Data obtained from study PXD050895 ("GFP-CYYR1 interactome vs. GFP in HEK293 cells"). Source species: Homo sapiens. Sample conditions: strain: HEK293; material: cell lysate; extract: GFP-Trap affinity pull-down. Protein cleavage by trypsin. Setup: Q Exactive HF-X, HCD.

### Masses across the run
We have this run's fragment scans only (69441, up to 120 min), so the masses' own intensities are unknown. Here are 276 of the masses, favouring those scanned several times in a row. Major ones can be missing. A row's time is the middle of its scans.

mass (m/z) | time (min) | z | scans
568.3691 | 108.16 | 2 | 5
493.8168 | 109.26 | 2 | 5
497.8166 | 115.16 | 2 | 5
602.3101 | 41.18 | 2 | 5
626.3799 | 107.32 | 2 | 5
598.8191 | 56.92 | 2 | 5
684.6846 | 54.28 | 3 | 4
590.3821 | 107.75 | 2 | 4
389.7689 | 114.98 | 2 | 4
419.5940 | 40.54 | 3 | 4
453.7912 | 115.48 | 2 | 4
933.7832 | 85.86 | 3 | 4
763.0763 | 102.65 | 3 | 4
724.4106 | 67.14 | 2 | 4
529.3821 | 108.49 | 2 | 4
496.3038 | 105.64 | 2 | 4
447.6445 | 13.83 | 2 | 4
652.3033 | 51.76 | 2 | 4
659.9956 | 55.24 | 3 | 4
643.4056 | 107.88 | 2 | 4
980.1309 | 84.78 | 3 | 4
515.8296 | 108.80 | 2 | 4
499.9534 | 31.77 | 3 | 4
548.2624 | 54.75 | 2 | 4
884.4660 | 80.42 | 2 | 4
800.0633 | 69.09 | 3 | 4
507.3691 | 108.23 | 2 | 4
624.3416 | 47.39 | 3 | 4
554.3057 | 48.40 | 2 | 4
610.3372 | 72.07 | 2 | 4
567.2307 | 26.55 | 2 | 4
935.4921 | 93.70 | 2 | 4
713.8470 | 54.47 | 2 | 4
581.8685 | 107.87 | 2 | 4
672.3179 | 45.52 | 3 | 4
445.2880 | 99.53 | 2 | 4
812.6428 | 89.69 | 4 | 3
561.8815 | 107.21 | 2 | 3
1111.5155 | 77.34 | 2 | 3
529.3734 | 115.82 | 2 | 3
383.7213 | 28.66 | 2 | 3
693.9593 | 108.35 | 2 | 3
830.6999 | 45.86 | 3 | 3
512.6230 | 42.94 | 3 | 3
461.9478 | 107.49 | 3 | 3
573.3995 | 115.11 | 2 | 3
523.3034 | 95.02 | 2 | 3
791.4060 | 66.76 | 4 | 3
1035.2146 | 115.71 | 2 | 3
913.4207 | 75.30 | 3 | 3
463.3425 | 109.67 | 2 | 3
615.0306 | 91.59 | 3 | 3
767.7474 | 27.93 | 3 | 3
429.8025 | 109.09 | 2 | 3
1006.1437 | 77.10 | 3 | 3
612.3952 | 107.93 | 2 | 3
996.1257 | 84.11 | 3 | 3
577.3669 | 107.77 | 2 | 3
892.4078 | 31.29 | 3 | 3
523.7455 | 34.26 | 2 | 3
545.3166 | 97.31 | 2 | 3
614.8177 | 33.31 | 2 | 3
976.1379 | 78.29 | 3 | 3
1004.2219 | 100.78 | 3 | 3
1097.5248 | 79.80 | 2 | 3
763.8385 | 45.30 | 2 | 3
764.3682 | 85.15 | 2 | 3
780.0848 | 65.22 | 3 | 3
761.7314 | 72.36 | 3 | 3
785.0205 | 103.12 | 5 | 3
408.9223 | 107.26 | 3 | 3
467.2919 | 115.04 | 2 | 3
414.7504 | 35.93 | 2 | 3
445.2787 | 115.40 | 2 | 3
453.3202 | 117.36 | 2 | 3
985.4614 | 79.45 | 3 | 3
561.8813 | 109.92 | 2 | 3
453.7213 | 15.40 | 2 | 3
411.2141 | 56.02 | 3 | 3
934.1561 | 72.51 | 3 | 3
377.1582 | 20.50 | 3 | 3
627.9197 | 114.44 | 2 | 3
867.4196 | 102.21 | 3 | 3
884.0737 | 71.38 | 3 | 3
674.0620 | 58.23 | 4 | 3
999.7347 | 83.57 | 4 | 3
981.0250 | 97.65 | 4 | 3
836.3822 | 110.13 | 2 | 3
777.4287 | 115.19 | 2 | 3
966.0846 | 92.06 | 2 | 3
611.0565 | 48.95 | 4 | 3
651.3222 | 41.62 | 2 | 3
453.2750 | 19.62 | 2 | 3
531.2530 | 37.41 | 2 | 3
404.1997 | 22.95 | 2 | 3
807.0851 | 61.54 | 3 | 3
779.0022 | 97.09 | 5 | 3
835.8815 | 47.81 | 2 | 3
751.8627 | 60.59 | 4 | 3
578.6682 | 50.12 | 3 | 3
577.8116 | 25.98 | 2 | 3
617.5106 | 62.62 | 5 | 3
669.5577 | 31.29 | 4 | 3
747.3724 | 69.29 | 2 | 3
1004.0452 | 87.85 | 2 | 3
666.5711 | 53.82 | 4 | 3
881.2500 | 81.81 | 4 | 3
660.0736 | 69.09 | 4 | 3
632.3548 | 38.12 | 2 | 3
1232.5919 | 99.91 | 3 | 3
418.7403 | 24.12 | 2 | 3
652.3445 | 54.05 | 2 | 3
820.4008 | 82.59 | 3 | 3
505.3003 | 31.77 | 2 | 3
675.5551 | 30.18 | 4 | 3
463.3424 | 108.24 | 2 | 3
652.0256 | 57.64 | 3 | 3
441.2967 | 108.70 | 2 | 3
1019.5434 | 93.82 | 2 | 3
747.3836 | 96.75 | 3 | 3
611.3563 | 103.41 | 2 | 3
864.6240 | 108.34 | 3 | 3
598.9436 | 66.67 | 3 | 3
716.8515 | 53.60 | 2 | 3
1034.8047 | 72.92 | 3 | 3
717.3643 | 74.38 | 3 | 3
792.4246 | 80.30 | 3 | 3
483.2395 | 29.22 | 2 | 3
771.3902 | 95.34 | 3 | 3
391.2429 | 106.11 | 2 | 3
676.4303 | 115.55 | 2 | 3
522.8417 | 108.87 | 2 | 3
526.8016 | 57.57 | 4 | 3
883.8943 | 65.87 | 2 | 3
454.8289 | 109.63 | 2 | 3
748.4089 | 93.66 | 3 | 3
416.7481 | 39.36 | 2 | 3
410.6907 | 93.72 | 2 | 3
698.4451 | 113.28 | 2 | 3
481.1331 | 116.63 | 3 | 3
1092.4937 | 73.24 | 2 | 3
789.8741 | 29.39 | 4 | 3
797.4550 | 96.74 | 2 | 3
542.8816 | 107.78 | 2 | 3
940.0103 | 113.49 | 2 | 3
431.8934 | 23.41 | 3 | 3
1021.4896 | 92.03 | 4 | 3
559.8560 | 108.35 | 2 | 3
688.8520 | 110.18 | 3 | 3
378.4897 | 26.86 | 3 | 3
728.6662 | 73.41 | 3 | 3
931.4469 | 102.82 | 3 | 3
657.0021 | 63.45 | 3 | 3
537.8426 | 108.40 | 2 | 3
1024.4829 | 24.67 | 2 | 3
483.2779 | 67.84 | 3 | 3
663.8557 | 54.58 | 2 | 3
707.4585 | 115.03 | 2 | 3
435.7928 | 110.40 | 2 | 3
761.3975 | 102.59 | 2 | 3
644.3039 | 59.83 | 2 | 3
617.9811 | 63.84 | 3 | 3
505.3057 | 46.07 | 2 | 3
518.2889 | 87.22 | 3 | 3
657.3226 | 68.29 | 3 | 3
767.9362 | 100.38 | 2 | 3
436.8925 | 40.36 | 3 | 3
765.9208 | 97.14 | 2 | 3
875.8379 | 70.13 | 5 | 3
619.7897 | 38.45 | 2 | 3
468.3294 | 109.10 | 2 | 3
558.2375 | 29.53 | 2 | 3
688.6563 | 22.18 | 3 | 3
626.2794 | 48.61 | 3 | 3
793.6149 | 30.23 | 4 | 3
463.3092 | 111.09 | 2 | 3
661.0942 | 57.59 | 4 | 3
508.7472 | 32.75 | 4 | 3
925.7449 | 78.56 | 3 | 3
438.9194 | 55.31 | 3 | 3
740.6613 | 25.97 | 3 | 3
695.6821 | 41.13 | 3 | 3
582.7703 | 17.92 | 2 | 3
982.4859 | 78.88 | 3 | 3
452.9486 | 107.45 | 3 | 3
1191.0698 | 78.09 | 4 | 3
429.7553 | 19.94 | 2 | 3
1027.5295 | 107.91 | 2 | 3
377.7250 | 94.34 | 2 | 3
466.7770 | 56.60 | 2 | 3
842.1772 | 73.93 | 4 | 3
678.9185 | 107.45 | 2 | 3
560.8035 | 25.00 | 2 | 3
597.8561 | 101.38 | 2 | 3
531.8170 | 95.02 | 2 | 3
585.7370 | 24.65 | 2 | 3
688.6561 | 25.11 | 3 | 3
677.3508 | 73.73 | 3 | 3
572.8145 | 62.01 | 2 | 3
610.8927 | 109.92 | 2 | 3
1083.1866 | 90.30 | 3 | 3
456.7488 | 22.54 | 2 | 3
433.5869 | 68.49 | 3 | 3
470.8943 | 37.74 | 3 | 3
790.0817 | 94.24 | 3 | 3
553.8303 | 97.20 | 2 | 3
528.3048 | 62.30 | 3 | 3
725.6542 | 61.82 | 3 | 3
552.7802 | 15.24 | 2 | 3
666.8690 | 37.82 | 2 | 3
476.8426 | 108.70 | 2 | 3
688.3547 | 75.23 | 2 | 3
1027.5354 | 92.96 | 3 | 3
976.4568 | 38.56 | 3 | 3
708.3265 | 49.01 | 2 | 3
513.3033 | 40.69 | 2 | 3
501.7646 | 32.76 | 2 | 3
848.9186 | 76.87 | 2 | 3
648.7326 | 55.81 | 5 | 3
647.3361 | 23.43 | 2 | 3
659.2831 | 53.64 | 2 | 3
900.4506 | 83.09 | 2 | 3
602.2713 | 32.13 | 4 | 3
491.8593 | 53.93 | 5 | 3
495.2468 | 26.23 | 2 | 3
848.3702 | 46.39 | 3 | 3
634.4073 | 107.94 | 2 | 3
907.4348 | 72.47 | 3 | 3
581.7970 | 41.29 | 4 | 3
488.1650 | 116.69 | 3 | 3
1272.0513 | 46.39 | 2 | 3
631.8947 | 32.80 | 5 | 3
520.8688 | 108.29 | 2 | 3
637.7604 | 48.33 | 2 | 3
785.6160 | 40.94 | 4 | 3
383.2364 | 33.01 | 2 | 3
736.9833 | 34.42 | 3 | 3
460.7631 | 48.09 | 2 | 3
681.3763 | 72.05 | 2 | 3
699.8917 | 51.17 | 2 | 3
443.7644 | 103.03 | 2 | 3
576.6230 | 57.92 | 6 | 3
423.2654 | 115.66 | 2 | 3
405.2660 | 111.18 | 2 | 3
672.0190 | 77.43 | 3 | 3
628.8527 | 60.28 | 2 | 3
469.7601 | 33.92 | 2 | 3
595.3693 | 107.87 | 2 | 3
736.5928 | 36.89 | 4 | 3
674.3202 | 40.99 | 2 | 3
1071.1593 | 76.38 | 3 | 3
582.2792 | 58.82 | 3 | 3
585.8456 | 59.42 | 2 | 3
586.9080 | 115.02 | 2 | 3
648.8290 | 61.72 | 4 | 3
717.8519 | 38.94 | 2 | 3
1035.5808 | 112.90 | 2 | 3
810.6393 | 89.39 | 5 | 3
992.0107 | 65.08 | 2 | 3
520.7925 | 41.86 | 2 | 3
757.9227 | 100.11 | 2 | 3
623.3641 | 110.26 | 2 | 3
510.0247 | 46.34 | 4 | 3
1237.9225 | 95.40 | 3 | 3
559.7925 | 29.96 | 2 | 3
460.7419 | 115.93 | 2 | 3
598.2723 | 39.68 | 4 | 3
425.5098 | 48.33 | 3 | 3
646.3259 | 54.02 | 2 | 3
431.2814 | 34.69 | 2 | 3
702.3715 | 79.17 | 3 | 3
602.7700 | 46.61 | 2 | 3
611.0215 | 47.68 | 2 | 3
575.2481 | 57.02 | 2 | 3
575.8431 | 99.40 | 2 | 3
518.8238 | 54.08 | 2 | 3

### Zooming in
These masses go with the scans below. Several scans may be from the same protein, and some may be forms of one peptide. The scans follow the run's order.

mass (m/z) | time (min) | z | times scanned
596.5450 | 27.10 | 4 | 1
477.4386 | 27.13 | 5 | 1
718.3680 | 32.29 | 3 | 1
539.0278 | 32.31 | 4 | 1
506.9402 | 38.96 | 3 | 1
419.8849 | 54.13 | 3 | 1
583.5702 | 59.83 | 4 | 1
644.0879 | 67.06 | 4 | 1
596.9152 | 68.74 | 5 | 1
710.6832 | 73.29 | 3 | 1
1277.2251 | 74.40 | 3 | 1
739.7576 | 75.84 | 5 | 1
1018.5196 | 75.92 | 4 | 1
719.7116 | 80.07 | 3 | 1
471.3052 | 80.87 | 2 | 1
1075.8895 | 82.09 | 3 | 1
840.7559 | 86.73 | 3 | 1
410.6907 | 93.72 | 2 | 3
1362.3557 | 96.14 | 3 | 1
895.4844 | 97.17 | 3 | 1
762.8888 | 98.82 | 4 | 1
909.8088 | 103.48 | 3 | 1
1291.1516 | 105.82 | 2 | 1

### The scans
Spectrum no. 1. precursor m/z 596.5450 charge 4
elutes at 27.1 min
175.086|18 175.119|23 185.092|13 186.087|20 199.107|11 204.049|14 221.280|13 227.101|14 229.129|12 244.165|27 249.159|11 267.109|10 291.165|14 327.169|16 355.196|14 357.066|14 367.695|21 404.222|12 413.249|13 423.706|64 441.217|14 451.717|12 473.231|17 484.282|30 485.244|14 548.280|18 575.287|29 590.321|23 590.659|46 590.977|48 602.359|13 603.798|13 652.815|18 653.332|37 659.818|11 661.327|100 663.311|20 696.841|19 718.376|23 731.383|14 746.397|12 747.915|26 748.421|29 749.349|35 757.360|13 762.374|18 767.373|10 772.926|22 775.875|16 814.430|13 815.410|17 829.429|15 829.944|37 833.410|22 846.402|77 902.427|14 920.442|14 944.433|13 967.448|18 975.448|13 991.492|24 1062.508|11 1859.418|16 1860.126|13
Ions assigned: 291.165 (y3) | 485.244 (y5) | 653.332 (y7) | 327.169 (y7^2) | 767.373 (y8) | 967.448 (y10) | 661.327 (y13^2) | 441.217 (y13^3) | 696.841 (y14^2) | 775.875 (y16^2) | 757.360 (y22^3) | 548.280 (b4) | 663.311 (b5) | 762.374 (b6) | 833.410 (b7) | 920.442 (b8) | 1062.508 (b10) | 603.798 (y12-H2O^2) | 652.815 (y13-NH3^2) | 815.410 (b7-H2O) | 902.427 (b8-H2O) | 451.717 (b8-H2O^2) | 249.159 (a2) | 355.196 (internal-PEK)
Peptide candidates:
- LYDRDVASAAPEKAENPAGHGSK, 99%
Protein: Polymerase delta-interacting protein 2 (POLDIP2, Q9Y2S7)

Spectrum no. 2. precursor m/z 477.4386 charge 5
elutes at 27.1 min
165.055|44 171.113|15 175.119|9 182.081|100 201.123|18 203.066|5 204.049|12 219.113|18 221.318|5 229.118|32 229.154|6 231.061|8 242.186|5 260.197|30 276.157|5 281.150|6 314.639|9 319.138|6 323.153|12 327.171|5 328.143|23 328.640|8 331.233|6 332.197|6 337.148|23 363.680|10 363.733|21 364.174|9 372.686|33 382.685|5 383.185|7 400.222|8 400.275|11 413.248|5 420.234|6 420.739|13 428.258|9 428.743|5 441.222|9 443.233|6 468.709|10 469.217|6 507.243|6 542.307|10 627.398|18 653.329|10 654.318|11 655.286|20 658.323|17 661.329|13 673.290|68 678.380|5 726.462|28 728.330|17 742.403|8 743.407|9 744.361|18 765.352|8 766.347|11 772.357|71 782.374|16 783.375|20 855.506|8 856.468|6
Same neutral mass as scan 1, at another charge and at about the same time. Shared peaks include scan 1's y7, y7^2, y13^2 and y13^3.
Ions assigned: 653.329 (y7) | 327.171 (y7^2) | 323.153 (y10^3) | 661.329 (y13^2) | 441.222 (y13^3) | 744.361 (b6-H2O) | 372.686 (b6-H2O^2)
Peptide candidates:
- LYDRDVASAAPEKAENPAGHGSK, 60%
Protein: Polymerase delta-interacting protein 2 (POLDIP2, Q9Y2S7), if the peptide is right

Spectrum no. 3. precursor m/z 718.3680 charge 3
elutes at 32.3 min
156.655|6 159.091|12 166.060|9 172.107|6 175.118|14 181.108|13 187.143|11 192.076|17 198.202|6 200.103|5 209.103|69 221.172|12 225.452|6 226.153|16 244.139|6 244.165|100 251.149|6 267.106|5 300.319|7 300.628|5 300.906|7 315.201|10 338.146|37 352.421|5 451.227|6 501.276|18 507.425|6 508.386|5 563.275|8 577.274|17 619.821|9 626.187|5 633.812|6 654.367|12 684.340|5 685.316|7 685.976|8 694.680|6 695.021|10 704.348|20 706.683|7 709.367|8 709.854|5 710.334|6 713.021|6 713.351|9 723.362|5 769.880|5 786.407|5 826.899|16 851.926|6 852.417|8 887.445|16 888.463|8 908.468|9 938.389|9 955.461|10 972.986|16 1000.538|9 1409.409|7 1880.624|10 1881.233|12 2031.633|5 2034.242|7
Ions assigned: 244.165 (y2) | 315.201 (y3) | 501.276 (y4) | 786.407 (y7) | 887.445 (y8) | 1000.538 (y9) | 723.362 (y13^2) | 851.926 (y15^2) | 908.468 (y16^2) | 972.986 (y17^2) | 694.680 (y18^3) | 209.103 (b2) | 338.146 (b3) | 451.227 (b4) | 577.274 (b10^2) | 633.812 (b11^2) | 684.340 (b12^2) | 826.899 (b15^2) | 955.461 (b17^2) | 226.153 (y2-H2O) | 704.348 (b13-NH3^2) | 181.108 (a2) | 251.149 (internal-HI) | 267.106 (internal-HE) | 159.091 (immonium W)
Peptide candidates:
- AHELKEHNGHITGIDWAPK, 99%
Protein: Actin-related protein 2/3 complex subunit 1A (ARPC1A, Q92747)

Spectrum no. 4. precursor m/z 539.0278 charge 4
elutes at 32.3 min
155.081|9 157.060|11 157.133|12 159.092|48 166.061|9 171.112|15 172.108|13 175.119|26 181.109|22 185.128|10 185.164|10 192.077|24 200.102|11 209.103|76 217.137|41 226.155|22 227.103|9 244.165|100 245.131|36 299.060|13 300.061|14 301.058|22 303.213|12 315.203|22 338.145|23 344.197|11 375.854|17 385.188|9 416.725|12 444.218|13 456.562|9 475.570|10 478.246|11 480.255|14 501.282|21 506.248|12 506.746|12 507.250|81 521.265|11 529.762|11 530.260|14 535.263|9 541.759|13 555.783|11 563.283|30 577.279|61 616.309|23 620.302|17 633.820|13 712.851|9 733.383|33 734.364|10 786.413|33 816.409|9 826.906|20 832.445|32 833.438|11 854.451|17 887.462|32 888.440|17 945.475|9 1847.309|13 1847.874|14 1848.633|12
Same neutral mass as scan 3, in a different charge state and at about the same time. The peaks in common include scan 3's b10^2, b11^2, b15^2, y2, y3, y4, y7 and y8.
Ions assigned: 244.165 (y2) | 315.203 (y3) | 501.282 (y4) | 616.309 (y5) | 786.413 (y7) | 887.462 (y8) | 521.265 (y18^4) | 209.103 (b2) | 338.145 (b3) | 577.279 (b10^2) | 385.188 (b10^3) | 633.820 (b11^2) | 456.562 (b12^3) | 712.851 (b13^2) | 475.570 (b13^3) | 826.906 (b15^2) | 226.155 (y2-H2O) | 181.109 (a2) | 171.112 (internal-GI) | 159.092 (immonium W)
Peptide candidates:
- AHELKEHNGHITGIDWAPK, 99%
Protein: Actin-related protein 2/3 complex subunit 1A (ARPC1A, Q92747)

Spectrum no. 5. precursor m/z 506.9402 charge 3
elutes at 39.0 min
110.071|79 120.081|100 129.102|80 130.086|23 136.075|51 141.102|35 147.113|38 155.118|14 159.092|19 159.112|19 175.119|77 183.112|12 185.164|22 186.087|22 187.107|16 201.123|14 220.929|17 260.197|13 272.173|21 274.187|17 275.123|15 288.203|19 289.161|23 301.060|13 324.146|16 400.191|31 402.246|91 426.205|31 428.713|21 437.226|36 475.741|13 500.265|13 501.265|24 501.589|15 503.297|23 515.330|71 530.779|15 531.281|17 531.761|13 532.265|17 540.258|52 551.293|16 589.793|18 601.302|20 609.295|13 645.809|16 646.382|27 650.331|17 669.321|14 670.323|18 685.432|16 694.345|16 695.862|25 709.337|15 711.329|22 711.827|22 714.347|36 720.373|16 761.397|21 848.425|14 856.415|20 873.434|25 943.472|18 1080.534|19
Ions assigned: 175.119 (y1) | 274.187 (y2) | 402.246 (y3) | 515.330 (y4) | 646.382 (y5) | 761.397 (y6) | 848.425 (y7) | 695.862 (y12^2) | 873.434 (b8) | 437.226 (b8^2) | 551.293 (y10-H2O^2) | 856.415 (b8-NH3) | 428.713 (b8-NH3^2) | 501.265 (precursor-NH3^3)
Peptide candidates:
- KDRLSASDMLQVR, 99%
Protein: WD repeat-containing protein 48 (WDR48, Q8TAF3)

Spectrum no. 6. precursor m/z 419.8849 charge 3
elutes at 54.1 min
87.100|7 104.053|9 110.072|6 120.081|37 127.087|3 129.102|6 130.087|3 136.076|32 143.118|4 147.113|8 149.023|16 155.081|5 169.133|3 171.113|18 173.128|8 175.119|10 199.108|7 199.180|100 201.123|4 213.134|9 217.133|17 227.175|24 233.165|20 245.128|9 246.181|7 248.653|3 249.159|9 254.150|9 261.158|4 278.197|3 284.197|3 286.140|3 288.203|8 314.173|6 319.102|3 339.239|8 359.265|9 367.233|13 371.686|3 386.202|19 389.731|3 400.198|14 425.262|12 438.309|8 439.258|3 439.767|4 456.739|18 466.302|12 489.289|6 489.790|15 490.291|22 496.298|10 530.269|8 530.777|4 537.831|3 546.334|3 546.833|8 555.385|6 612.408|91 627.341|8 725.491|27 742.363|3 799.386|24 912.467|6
Ions assigned: 175.119 (y1) | 288.203 (y2) | 425.262 (y3) | 213.134 (y3^2) | 496.298 (y4) | 248.653 (y4^2) | 627.341 (y5) | 314.173 (y5^2) | 742.363 (y6) | 371.686 (y6^2) | 799.386 (y7) | 400.198 (y7^2) | 912.467 (y8) | 456.739 (y8^2) | 530.269 (y9^2) | 386.202 (y10^3) | 199.108 (b2) | 171.113 (a2) | 286.140 (internal-LGD) | 104.053 (immonium M) | 110.072 (immonium H) | 120.081 (immonium F)
Peptide candidates:
- TPFLGDMAHIR, 99%
Protein: 5'-nucleotidase domain-containing protein 2 (NT5DC2, Q9H857)
Further peaks fit a co-eluting peptide: LLGPVLVK, 2+, precursor 419.79. Ions: 147.113 (y1) | 227.175 (b2) | 246.181 (y2) | 284.197 (b3) | 359.265 (y3) | 555.385 (y5) | 612.408 (y6) | 725.491 (y7)

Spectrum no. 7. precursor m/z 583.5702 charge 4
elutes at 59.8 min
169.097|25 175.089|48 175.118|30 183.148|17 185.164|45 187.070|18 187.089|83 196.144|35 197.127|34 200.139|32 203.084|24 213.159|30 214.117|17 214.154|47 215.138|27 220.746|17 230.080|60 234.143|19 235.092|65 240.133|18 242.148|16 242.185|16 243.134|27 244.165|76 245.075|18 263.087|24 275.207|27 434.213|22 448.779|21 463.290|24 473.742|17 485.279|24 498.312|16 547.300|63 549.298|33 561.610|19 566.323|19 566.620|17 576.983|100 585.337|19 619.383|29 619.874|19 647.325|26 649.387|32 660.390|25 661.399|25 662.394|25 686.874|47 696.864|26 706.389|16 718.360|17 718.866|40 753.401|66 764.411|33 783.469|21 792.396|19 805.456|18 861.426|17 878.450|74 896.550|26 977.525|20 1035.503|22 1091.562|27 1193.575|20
Ions assigned: 234.143 (y2) | 463.290 (y4) | 649.387 (y6) | 764.411 (y7) | 878.450 (y8) | 977.525 (y9) | 1091.562 (y10) | 686.874 (y13^2) | 263.087 (b2) | 861.426 (y8-NH3) | 245.075 (b2-H2O) | 235.092 (a2)
Peptide candidates:
- MMANGILKVPAINVNDSVTKSK as its M+1 isotope, 85%
Protein: Adenosylhomocysteinase (AHCY, P23526)

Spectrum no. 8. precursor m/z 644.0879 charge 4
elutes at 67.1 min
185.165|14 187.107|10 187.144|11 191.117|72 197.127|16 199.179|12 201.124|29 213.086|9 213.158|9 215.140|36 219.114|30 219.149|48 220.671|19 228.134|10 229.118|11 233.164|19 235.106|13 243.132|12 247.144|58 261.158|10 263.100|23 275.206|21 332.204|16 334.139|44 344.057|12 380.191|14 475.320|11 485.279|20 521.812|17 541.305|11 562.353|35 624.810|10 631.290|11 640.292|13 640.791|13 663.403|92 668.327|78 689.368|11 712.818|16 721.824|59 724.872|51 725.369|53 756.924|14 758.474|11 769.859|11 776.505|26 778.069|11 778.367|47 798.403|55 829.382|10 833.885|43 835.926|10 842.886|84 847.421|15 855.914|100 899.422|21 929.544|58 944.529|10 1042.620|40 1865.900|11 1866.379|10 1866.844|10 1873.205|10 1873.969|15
Ions assigned: 275.206 (y2) | 475.320 (y4) | 562.353 (y5) | 663.403 (y6) | 332.204 (y6^2) | 689.368 (y17^3) | 243.132 (b2) | 380.191 (b3) | 640.292 (b10^2) | 721.824 (b11^2) | 778.367 (b12^2) | 842.886 (b13^2) | 899.422 (b14^2) | 758.474 (y7-H2O) | 631.290 (b10-H2O^2) | 712.818 (b11-H2O^2) | 769.859 (b12-NH3^2) | 833.885 (b13-H2O^2) | 215.140 (a2) | 640.791 (b10^2 M+1)
Peptide candidates:
- EIHQDWANREYIEIITSSIKK, 99%
Protein: Protein BRICK1 (BRK1, Q8WUW1)

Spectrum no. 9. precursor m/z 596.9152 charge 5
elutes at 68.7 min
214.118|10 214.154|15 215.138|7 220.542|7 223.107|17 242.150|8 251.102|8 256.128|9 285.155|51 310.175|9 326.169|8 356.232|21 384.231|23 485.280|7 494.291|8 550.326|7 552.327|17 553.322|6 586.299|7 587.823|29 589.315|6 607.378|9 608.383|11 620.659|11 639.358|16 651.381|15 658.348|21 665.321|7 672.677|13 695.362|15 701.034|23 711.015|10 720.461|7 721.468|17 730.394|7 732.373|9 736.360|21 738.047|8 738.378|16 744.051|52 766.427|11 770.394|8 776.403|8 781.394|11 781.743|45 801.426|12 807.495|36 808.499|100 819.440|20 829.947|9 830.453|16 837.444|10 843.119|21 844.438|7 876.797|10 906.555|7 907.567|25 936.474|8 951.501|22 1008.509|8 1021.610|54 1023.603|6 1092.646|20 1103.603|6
Ions assigned: 730.394 (y6) | 801.426 (y7) | 1008.509 (y17^2) | 672.677 (y17^3) | 711.015 (y18^3) | 384.231 (b4) | 552.327 (b6) | 639.358 (b7) | 770.394 (y13-NH3^2)
Peptide candidates:
- RGGIPASPIDPFQSRLDSHFAGLFTHR as its M+1 isotope, 80%
Protein: E3 ubiquitin-protein ligase TRIM47 (TRIM47, Q96LD4), if the peptide is right

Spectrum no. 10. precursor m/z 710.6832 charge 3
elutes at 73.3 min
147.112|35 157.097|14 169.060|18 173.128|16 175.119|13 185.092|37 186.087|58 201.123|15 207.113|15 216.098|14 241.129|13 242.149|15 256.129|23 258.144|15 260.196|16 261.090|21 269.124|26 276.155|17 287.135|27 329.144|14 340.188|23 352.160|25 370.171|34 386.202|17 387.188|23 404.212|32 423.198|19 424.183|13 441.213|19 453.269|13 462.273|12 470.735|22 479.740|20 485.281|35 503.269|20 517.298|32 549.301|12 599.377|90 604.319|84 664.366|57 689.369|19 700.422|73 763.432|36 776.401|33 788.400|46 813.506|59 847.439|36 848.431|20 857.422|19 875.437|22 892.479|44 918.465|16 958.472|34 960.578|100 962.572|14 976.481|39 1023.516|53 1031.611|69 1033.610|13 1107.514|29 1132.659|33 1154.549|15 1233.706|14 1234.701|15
Ions assigned: 147.112 (y1) | 276.155 (y2) | 404.212 (y3) | 517.298 (y4) | 664.366 (y5) | 763.432 (y6) | 892.479 (y7) | 1023.516 (y8) | 1154.549 (y9) | 503.269 (b4) | 604.319 (b5) | 788.400 (b7) | 875.437 (b8) | 976.481 (b9) | 1107.514 (b10) | 258.144 (y2-H2O) | 386.202 (y3-H2O) | 387.188 (y3-NH3) | 857.422 (b8-H2O) | 958.472 (b9-H2O) | 479.740 (b9-H2O^2) | 847.439 (a8)
Peptide candidates:
- RQAFTPSSTMMEVFLQEK, 99%
Protein: Ubiquitin-associated protein 2-like (UBAP2L, Q14157)
Further peaks fit a co-eluting peptide: ANTTAFLTPLEIK, 2+, precursor 709.90. Ions: 186.087 (b2) | 260.196 (y2) | 287.135 (b3) | 599.377 (y5) | 700.422 (y6) | 813.506 (y7) | 960.578 (y8) | 1031.611 (y9) | 1132.659 (y10) | 1233.706 (y11)

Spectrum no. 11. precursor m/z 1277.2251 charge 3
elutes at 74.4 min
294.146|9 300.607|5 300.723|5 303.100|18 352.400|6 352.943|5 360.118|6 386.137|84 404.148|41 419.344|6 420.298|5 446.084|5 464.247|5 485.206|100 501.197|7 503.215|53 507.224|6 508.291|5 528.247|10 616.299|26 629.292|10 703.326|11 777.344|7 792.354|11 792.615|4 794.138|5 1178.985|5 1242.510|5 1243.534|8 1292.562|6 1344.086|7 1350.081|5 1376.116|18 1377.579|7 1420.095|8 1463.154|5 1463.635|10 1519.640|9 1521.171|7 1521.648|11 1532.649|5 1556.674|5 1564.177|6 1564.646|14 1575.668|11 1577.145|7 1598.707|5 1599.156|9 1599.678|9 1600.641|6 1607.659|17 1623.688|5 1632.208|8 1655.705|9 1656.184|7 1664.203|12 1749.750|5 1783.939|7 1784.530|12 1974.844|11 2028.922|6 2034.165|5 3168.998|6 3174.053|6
Ions assigned: 294.146 (y2) | 528.247 (y4) | 629.292 (y5) | 792.354 (y6) | 1749.750 (y15) | 1974.844 (y17) | 1242.510 (y21^2) | 1376.116 (y24^2) | 1463.154 (y26^2) | 1564.177 (y28^2) | 1607.659 (y29^2) | 1664.203 (y30^2) | 303.100 (b2) | 404.148 (b3) | 503.215 (b4) | 616.299 (b5) | 703.326 (b6) | 1519.640 (b28^2) | 464.247 (y4-CH4SO) | 1598.707 (y29-H2O^2) | 1599.156 (y29-NH3^2) | 1655.705 (y30-NH3^2) | 386.137 (b3-H2O) | 485.206 (b4-H2O)
Peptide candidates:
- (ac)-METVISSDSSPAVENEHPQETPESNNSVYTSFM(ox)K, 90%
Protein: 5'-AMP-activated protein kinase subunit gamma-1 (PRKAG1, P54619)

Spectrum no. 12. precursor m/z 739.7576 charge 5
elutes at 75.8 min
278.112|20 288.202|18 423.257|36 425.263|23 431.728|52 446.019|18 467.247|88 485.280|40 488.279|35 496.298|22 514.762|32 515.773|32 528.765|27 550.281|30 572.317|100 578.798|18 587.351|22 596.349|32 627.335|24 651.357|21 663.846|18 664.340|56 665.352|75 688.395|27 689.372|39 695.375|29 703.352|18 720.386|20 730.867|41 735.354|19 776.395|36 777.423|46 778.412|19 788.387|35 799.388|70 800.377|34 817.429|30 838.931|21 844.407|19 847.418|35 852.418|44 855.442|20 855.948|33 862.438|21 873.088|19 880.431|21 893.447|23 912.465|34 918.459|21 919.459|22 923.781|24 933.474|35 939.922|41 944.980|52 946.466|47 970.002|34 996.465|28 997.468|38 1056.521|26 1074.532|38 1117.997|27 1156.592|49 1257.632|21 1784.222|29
Compared with scan 6, the neutral mass is about 2437.12 Da heavier. Recurring here: scan 6's y2, y3, y4, y5, y7 and y8.
Ions assigned: 288.202 (y2) | 425.263 (y3) | 496.298 (y4) | 627.335 (y5) | 799.388 (y7) | 912.465 (y8) | 1156.592 (y10) | 578.798 (y10^2) | 1257.632 (y11) | 939.922 (y17^2) | 996.465 (y18^2) | 1117.997 (y20^2) | 596.349 (b5) | 862.438 (b7) | 431.728 (b7^2) | 933.474 (b8) | 467.247 (b8^2) | 515.773 (b9^2) | 572.317 (b10^2) | 665.352 (b11^2) | 730.867 (b12^2) | 788.387 (b13^2) | 852.418 (b14^2)
Peptide candidates:
- RTPLQHEAPLWMDQLCT(-h2o)GCM(ox)KTPFLGDMAHIR, 70%
- RTPLQHEAPLWMDQLCTGCM(ox)KT(-h2o)PFLGDMAHIR, 10%
The site of the modification is ambiguous.
Protein: 5'-nucleotidase domain-containing protein 2 (NT5DC2, Q9H857), if the peptide is right

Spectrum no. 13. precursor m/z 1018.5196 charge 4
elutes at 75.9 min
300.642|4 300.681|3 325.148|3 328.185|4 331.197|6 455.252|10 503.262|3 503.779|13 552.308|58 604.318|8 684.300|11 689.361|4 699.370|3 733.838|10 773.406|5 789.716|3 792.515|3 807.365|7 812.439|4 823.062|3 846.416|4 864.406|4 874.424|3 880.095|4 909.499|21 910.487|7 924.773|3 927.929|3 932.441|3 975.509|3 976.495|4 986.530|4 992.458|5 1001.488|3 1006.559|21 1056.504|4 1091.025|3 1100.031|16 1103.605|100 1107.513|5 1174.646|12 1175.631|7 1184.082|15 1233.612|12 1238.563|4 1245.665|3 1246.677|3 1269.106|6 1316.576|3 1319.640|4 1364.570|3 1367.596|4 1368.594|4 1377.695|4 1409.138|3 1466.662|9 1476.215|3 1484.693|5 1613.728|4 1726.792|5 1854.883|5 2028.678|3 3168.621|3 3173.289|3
Relative to scan 10, the neutral mass is about 1941.02 Da heavier. The peaks in common include that scan's b4, b5, b9 and b10.
Ions assigned: 331.197 (y3) | 812.439 (y8) | 909.499 (y9) | 455.252 (y9^2) | 1006.559 (y10) | 503.779 (y10^2) | 1103.605 (y11) | 552.308 (y11^2) | 1174.646 (y12) | 1245.665 (y13) | 503.262 (b4) | 604.318 (b5) | 976.495 (b9) | 1107.513 (b10) | 1238.563 (b11) | 1367.596 (b12) | 684.300 (b12^2) | 1466.662 (b13) | 733.838 (b13^2) | 1613.728 (b14) | 807.365 (b14^2) | 1726.792 (b15) | 1854.883 (b16) | 927.929 (b16^2) | 992.458 (b17^2) | 1056.504 (b18^2) | 1100.031 (b19^2) | 1184.082 (b21^2) | 789.716 (b21^3) | 1233.612 (b22^2) | 1269.106 (b23^2) | 846.416 (b23^3) | 1319.640 (b24^2) | 880.095 (b24^3) | 1484.693 (b28^2) | 1091.025 (b19-H2O^2) | 1476.215 (b28-NH3^2) | 1246.677 (y13 M+1) | 1368.594 (b12 M+1)
Peptide candidates:
- RQAFTPSSTMMEVFLQEKSPAVATSTAAPPPPSSPLPSK, 99%
Protein: Ubiquitin-associated protein 2-like (UBAP2L, Q14157)

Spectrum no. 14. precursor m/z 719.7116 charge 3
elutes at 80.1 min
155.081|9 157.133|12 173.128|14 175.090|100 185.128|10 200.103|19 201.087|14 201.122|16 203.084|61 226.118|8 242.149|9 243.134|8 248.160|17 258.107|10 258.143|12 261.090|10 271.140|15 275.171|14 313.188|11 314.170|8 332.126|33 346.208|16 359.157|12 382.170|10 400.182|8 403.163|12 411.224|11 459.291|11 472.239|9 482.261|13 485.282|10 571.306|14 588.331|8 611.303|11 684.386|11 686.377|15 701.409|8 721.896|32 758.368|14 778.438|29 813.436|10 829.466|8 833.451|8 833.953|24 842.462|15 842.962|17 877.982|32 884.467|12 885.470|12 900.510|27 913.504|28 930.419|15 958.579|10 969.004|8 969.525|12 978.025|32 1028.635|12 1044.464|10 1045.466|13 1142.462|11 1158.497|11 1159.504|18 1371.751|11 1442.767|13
Ions assigned: 275.171 (y2) | 346.208 (y3) | 459.291 (y4) | 588.331 (y5) | 701.409 (y6) | 829.466 (y7) | 900.510 (y8) | 1371.751 (y12) | 686.377 (y12^2) | 1442.767 (y13) | 721.896 (y13^2) | 778.438 (y14^2) | 842.462 (y15^2) | 877.982 (y16^2) | 913.504 (y17^2) | 978.025 (y18^2) | 203.084 (b2) | 332.126 (b3) | 403.163 (b4) | 258.143 (y2-NH3) | 571.306 (y5-NH3) | 684.386 (y6-NH3) | 833.451 (y15-H2O^2) | 833.953 (y15-NH3^2) | 969.004 (y18-H2O^2) | 175.090 (a2) | 157.133 (internal-LA-CO) | 185.128 (internal-LA) | 200.103 (internal-AQ) | 201.087 (internal-EA) | 242.149 (internal-QL) | 243.134 (internal-LE) | 261.090 (internal-ME) | 271.140 (internal-AAQ) | 313.188 (internal-AQL) | 314.170 (internal-ELA) | 400.182 (internal-EAAQ) | 472.239 (internal-DDLK) | 842.962 (y15^2 M+1)
Peptide candidates:
- AMEAAQLADDLKAQLELAQK, 99%
Protein: E3 ubiquitin-protein ligase BRE1A (RNF20, Q5VTR2)
Further peaks fit a co-eluting peptide: VTEQLIEAINNGDFEAYTK, 3+, precursor 719.02. Ions: 201.122 (b2) | 248.160 (y2) | 411.224 (y3) | 482.261 (y4) | 611.303 (y5) | 758.368 (y6) | 813.436 (b7) | 884.467 (b8) | 930.419 (y8) | 1044.464 (y9) | 1158.497 (y10)

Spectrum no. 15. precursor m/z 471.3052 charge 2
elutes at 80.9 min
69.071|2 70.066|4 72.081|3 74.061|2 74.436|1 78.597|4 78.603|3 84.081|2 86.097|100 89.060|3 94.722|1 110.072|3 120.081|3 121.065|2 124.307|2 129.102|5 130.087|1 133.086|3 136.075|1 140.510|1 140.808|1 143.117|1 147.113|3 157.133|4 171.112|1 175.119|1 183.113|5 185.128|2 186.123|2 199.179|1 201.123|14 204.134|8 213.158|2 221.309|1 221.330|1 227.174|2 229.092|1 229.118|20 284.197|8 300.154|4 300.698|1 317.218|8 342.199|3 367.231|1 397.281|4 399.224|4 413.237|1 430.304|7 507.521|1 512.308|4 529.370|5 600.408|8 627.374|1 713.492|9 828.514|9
Ions assigned: 147.113 (y1) | 204.134 (y2) | 317.218 (y3) | 430.304 (y4) | 529.370 (y5) | 600.408 (y6) | 713.492 (y7) | 828.514 (y8) | 229.118 (b2) | 342.199 (b3) | 413.237 (b4) | 512.308 (b5) | 129.102 (y1-H2O) | 130.087 (y1-NH3) | 186.123 (y2-H2O) | 201.123 (a2) | 143.117 (internal-AV-CO) | 157.133 (internal-LA-CO) | 171.112 (internal-AV) | 185.128 (internal-LA) | 199.179 (internal-LL-CO) | 213.158 (internal-VL) | 227.174 (internal-LL) | 284.197 (internal-LAV) | 300.154 (internal-DLA) | 397.281 (internal-LAVL) | 399.224 (internal-DLAV) | 72.081 (immonium V) | 84.081 (immonium K-NH3) | 86.097 (immonium L/I)
Peptide candidates:
- IDLAVLLGK, 99%
Protein: Ubiquitin-associated protein 2-like (UBAP2L, Q14157)

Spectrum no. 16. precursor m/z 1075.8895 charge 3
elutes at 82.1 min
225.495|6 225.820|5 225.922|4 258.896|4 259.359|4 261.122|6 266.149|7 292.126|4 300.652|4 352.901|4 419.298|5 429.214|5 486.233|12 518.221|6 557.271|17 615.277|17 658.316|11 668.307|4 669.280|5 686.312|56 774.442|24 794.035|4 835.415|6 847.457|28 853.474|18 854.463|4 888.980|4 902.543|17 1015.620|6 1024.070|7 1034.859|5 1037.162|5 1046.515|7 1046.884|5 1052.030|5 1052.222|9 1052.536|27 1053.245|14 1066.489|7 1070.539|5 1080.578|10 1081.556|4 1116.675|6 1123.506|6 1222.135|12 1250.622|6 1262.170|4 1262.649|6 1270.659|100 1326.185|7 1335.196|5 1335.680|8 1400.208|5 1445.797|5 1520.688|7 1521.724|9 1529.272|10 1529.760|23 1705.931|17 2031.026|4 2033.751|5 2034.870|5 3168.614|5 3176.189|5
Ions assigned: 774.442 (y8) | 902.543 (y9) | 1015.620 (y10) | 1116.675 (y11) | 1445.797 (y14) | 1705.931 (y16) | 853.474 (y16^2) | 888.980 (y17^2) | 1080.578 (y22^2) | 1222.135 (y24^2) | 1270.659 (y25^2) | 1335.196 (y26^2) | 1529.272 (y29^2) | 266.149 (b3) | 429.214 (b4) | 557.271 (b5) | 686.312 (b6) | 1066.489 (b9) | 1123.506 (b10) | 1520.688 (b15) | 1262.170 (y25-NH3^2) | 1326.185 (y26-H2O^2) | 668.307 (b6-H2O) | 669.280 (b6-NH3) | 658.316 (a6) | 261.122 (internal-PY) | 292.126 (internal-YQ) | 486.233 (internal-PPYQ) | 518.221 (internal-PYQE) | 615.277 (internal-PPYQE)
Peptide candidates:
- APPYQEPPWGGPATAPYSLETLKGGTILGTR, 90%
Protein: Kanadaptin (SLC4A1AP, Q9BWU0)

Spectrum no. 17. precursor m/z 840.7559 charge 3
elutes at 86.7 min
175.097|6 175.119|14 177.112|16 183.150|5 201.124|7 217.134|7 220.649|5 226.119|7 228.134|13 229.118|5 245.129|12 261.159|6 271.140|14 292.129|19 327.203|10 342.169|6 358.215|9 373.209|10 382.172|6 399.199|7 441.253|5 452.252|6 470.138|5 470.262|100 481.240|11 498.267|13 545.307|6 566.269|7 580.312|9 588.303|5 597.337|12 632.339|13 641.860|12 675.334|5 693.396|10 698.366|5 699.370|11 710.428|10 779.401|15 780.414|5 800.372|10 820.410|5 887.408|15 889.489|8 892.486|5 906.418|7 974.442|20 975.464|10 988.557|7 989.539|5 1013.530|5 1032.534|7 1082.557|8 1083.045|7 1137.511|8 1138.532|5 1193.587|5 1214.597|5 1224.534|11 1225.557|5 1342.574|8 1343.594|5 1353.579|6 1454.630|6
Ions assigned: 175.119 (y1) | 545.307 (y5) | 632.339 (y6) | 779.401 (y7) | 892.486 (y8) | 1193.587 (y11) | 975.464 (y18^2) | 1082.557 (y20^2) | 229.118 (b2) | 1214.597 (b11) | 201.124 (a2)
Peptide candidates:
- LDQTLSVRGEDIGEDLFSEALGR, 90%
Protein: GH3 domain-containing protein (GHDC, Q8N2G8)
Further peaks fit a co-eluting peptide: GNVQVVIPFLTESYSSSQDPPEK, 3+, precursor 841.09. Ions: 271.140 (b3) | 373.209 (y3) | 399.199 (b4) | 470.262 (y4) | 498.267 (b5) | 597.337 (b6) | 887.408 (y8) | 974.442 (y9) | 1137.511 (y10) | 1224.534 (y11) | 1353.579 (y12) | 1454.630 (y13)

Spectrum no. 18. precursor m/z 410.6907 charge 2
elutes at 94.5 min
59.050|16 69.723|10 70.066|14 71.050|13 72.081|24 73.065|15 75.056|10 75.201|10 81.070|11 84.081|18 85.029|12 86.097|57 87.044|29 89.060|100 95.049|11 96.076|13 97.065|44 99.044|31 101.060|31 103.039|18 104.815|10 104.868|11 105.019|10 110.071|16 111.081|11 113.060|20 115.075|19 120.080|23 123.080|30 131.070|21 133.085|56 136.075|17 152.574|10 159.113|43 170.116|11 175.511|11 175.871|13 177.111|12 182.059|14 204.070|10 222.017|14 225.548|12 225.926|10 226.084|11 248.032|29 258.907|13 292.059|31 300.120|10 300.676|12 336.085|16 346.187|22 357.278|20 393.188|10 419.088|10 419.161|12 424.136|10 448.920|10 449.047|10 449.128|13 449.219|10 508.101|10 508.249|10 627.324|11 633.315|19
Ions assigned: no ion series assigned
Peptide candidates: unidentified

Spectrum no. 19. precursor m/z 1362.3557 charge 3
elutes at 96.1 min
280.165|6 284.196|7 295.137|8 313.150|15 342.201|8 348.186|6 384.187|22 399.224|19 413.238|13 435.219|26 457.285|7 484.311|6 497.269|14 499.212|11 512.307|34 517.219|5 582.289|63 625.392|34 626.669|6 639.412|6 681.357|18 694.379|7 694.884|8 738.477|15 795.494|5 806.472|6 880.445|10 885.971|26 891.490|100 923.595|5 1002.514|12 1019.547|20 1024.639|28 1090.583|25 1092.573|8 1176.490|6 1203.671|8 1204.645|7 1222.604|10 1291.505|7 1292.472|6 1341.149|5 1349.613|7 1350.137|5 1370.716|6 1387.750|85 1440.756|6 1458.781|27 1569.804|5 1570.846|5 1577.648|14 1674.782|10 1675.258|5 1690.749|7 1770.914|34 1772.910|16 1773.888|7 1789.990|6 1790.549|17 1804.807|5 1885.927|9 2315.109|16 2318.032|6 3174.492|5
Relative to scan 15, the neutral mass is about 3143.45 Da heavier. The peaks in common include that scan's b3, b4 and b5.
Ions assigned: 348.186 (y3) | 435.219 (y4) | 582.289 (y5) | 681.357 (y6) | 891.490 (y8) | 1019.547 (y9) | 1090.583 (y10) | 1203.671 (y11) | 1387.750 (y13) | 694.379 (y13^2) | 1458.781 (y14) | 1770.914 (y17) | 885.971 (y17^2) | 342.201 (b3) | 413.238 (b4) | 512.307 (b5) | 625.392 (b6) | 738.477 (b7) | 795.494 (b8) | 923.595 (b9) | 1024.639 (b10) | 1885.927 (b18) | 2315.109 (b22) | 1002.514 (y9-NH3) | 1370.716 (y13-NH3) | 1569.804 (y15-NH3) | 1341.149 (b26-NH3^2) | 484.311 (a5) | 284.196 (internal-LAV) | 295.137 (internal-PSQ-H2O) | 313.150 (internal-PSQ) | 384.187 (internal-PSQA) | 399.224 (internal-DLAV) | 497.269 (internal-PSLAQ) | 694.884 (y13^2 M+1)
Peptide candidates:
- IDLAVLLGKTPSTMENDSSNLDPSQAPSLAQPLVFSNSK, 99%
Protein: Ubiquitin-associated protein 2-like (UBAP2L, Q14157)

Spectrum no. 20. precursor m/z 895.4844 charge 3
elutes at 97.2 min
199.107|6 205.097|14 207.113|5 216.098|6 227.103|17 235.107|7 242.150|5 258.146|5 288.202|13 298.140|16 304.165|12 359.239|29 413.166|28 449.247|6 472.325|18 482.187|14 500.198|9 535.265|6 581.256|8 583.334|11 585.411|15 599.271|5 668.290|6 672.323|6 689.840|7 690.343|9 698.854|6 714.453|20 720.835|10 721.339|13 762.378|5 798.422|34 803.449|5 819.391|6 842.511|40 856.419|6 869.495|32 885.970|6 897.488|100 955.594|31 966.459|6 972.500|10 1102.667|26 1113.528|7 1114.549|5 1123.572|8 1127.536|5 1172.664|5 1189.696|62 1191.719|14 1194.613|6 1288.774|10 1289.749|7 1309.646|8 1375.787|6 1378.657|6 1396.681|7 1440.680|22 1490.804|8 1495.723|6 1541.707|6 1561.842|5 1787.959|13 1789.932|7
Ions assigned: 288.202 (y2) | 359.239 (y3) | 472.325 (y4) | 585.411 (y5) | 714.453 (y6) | 842.511 (y7) | 955.594 (y8) | 1102.667 (y9) | 1189.696 (y10) | 1288.774 (y11) | 1375.787 (y12) | 1490.804 (y13) | 1561.842 (y14) | 1787.959 (y16) | 583.334 (b5) | 798.422 (b7) | 897.488 (b8) | 449.247 (b8^2) | 1123.572 (b10) | 1194.613 (b11) | 1309.646 (b12) | 1396.681 (b13) | 698.854 (b13^2) | 1495.723 (b14) | 1172.664 (y10-NH3) | 885.970 (y16-NH3^2) | 1378.657 (b13-H2O) | 689.840 (b13-H2O^2) | 690.343 (b13-NH3^2) | 856.419 (b16-H2O^2) | 869.495 (a8) | 199.107 (internal-PE-CO) | 207.113 (internal-SF-CO) | 216.098 (internal-SQ) | 227.103 (internal-PE) | 235.107 (internal-SF) | 242.150 (internal-LQ) | 298.140 (internal-PEA) | 413.166 (internal-PEAD) | 500.198 (internal-PEADS) | 599.271 (internal-PEADSV)
Peptide candidates:
- ARQNLSQVPEADSVSFLQELLALR, 99%
Protein: E3 ubiquitin-protein ligase TRIM47 (TRIM47, Q96LD4)

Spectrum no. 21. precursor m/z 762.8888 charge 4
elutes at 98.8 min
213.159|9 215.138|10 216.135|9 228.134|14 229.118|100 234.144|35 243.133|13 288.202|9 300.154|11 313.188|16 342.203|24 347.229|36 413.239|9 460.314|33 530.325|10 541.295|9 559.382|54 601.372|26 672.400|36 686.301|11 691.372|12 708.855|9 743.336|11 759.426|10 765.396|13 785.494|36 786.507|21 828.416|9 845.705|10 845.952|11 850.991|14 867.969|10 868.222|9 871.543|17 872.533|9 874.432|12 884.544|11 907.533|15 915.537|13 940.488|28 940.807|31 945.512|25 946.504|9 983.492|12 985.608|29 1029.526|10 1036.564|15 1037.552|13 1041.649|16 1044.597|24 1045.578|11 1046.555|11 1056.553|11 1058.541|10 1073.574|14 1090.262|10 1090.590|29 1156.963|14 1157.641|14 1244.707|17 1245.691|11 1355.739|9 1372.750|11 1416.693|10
Ions assigned: 288.202 (y2) | 759.426 (y6) | 945.512 (y7) | 1073.574 (y8) | 1416.693 (y11) | 708.855 (y11^2) | 765.396 (y12^2) | 874.432 (y14^2) | 940.488 (y24^3) | 983.492 (y25^3) | 229.118 (b2) | 1058.541 (b10) | 1056.553 (y8-NH3) | 342.203 (internal-VLE)
Peptide candidates:
- VETAESRVSVLESMIDDLQWDIDKIR as its M+1 isotope, 90%
Protein: E3 ubiquitin-protein ligase BRE1A (RNF20, Q5VTR2)

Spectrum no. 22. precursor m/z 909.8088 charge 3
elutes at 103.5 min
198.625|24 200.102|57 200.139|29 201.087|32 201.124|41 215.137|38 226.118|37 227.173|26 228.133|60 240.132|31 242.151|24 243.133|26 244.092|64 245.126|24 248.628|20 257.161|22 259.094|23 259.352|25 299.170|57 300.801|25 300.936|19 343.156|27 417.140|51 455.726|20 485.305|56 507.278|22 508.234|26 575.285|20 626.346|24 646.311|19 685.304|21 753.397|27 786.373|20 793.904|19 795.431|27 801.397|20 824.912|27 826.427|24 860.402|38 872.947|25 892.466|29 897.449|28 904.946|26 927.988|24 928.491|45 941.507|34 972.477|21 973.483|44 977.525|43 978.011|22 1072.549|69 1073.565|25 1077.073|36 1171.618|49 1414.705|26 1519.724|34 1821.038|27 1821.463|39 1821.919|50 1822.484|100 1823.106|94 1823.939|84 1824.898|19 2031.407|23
Ions assigned: 646.311 (b6) | 860.402 (b8) | 973.483 (b9) | 1072.549 (b10) | 1171.618 (b11) | 1414.705 (b13) | 892.466 (b16^2) | 927.988 (b17^2) | 977.525 (b18^2) | 1077.073 (b20^2) | 200.102 (y2-H2O) | 201.087 (y2-NH3) | 685.304 (y6-H2O) | 928.491 (b17^2 M+1)
Peptide candidates:
- STTRAEVDLVVQDLKQAVAQLEDQA, 90%
Protein: Selenocysteine lyase (SCLY, Q96I15)

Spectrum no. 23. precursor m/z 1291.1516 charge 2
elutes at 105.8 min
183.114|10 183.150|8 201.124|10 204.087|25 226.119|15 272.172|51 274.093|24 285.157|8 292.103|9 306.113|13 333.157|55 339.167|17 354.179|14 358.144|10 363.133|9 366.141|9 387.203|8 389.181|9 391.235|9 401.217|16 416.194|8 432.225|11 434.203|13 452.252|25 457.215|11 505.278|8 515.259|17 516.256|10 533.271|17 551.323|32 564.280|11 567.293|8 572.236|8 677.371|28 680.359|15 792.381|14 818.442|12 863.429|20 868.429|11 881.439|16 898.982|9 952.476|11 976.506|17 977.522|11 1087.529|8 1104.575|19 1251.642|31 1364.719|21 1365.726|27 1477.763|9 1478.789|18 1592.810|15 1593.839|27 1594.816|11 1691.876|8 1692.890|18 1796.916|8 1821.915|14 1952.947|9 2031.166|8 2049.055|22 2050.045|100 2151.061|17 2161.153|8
Ions assigned: 272.172 (y2) | 401.217 (y3) | 564.280 (y4) | 677.371 (y5) | 792.381 (y6) | 863.429 (y7) | 976.506 (y8) | 1104.575 (y9) | 1251.642 (y10) | 1364.719 (y11) | 1592.810 (y13) | 1691.876 (y14) | 2049.055 (y17) | 333.157 (b3) | 432.225 (b4) | 533.271 (b5) | 1477.763 (b13) | 1087.529 (y9-NH3) | 515.259 (b5-H2O) | 505.278 (a5) | 285.157 (internal-GQV) | 358.144 (internal-PME) | 457.215 (internal-PMEV) | 572.236 (internal-PMEVD) | 1365.726 (y11 M+1)
Peptide candidates:
- FGQVTPMEVDILFQLADLYEPR, 99%
Protein: Electrogenic aspartate/glutamate antiporter SLC25A13, mitochondrial (SLC25A13, Q9UJS0)

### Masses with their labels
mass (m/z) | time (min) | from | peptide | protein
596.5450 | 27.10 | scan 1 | LYDRDVASAAPEKAENPAGHGSK | POLDIP2
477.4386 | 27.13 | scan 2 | LYDRDVASAAPEKAENPAGHGSK (uncertain) | POLDIP2, if the peptide is right
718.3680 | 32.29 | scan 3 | AHELKEHNGHITGIDWAPK | ARPC1A
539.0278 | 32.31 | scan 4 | AHELKEHNGHITGIDWAPK | ARPC1A
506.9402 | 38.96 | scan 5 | KDRLSASDMLQVR | WDR48
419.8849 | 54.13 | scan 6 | TPFLGDMAHIR | NT5DC2
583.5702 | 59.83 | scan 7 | MMANGILKVPAINVNDSVTKSK as its M+1 isotope | AHCY
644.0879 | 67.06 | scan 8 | EIHQDWANREYIEIITSSIKK | BRK1
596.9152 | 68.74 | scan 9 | RGGIPASPIDPFQSRLDSHFAGLFTHR as its M+1 isotope (uncertain) | TRIM47, if the peptide is right
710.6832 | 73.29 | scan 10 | RQAFTPSSTMMEVFLQEK | UBAP2L
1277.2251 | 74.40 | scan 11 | (ac)-METVISSDSSPAVENEHPQETPESNNSVYTSFM(ox)K | PRKAG1
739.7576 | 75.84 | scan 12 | RTPLQHEAPLWMDQLCT(-h2o)GCM(ox)KTPFLGDMAHIR (uncertain) | NT5DC2, if the peptide is right
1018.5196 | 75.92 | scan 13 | RQAFTPSSTMMEVFLQEKSPAVATSTAAPPPPSSPLPSK | UBAP2L
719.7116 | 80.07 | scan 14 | AMEAAQLADDLKAQLELAQK | RNF20
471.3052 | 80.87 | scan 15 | IDLAVLLGK | UBAP2L
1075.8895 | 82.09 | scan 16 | APPYQEPPWGGPATAPYSLETLKGGTILGTR | SLC4A1AP
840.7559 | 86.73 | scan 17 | LDQTLSVRGEDIGEDLFSEALGR | GHDC
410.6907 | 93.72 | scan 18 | unlabelled | -
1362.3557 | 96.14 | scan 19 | IDLAVLLGKTPSTMENDSSNLDPSQAPSLAQPLVFSNSK | UBAP2L
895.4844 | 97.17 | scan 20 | ARQNLSQVPEADSVSFLQELLALR | TRIM47
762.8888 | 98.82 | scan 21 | VETAESRVSVLESMIDDLQWDIDKIR as its M+1 isotope | RNF20
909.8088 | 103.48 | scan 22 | STTRAEVDLVVQDLKQAVAQLEDQA | SCLY
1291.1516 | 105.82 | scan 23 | FGQVTPMEVDILFQLADLYEPR | SLC25A13

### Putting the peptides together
- Scans 10, 13, 15 and 19: 4 peptides of Ubiquitin-associated protein 2-like (UBAP2L, Q14157). These scans cover residues 282-320 and 421-459 of its 1087 residues.
- Scans 14 and 21: 2 peptides of E3 ubiquitin-protein ligase BRE1A (RNF20, Q5VTR2). These scans cover residues 257-282 and 837-856 of its 975 residues.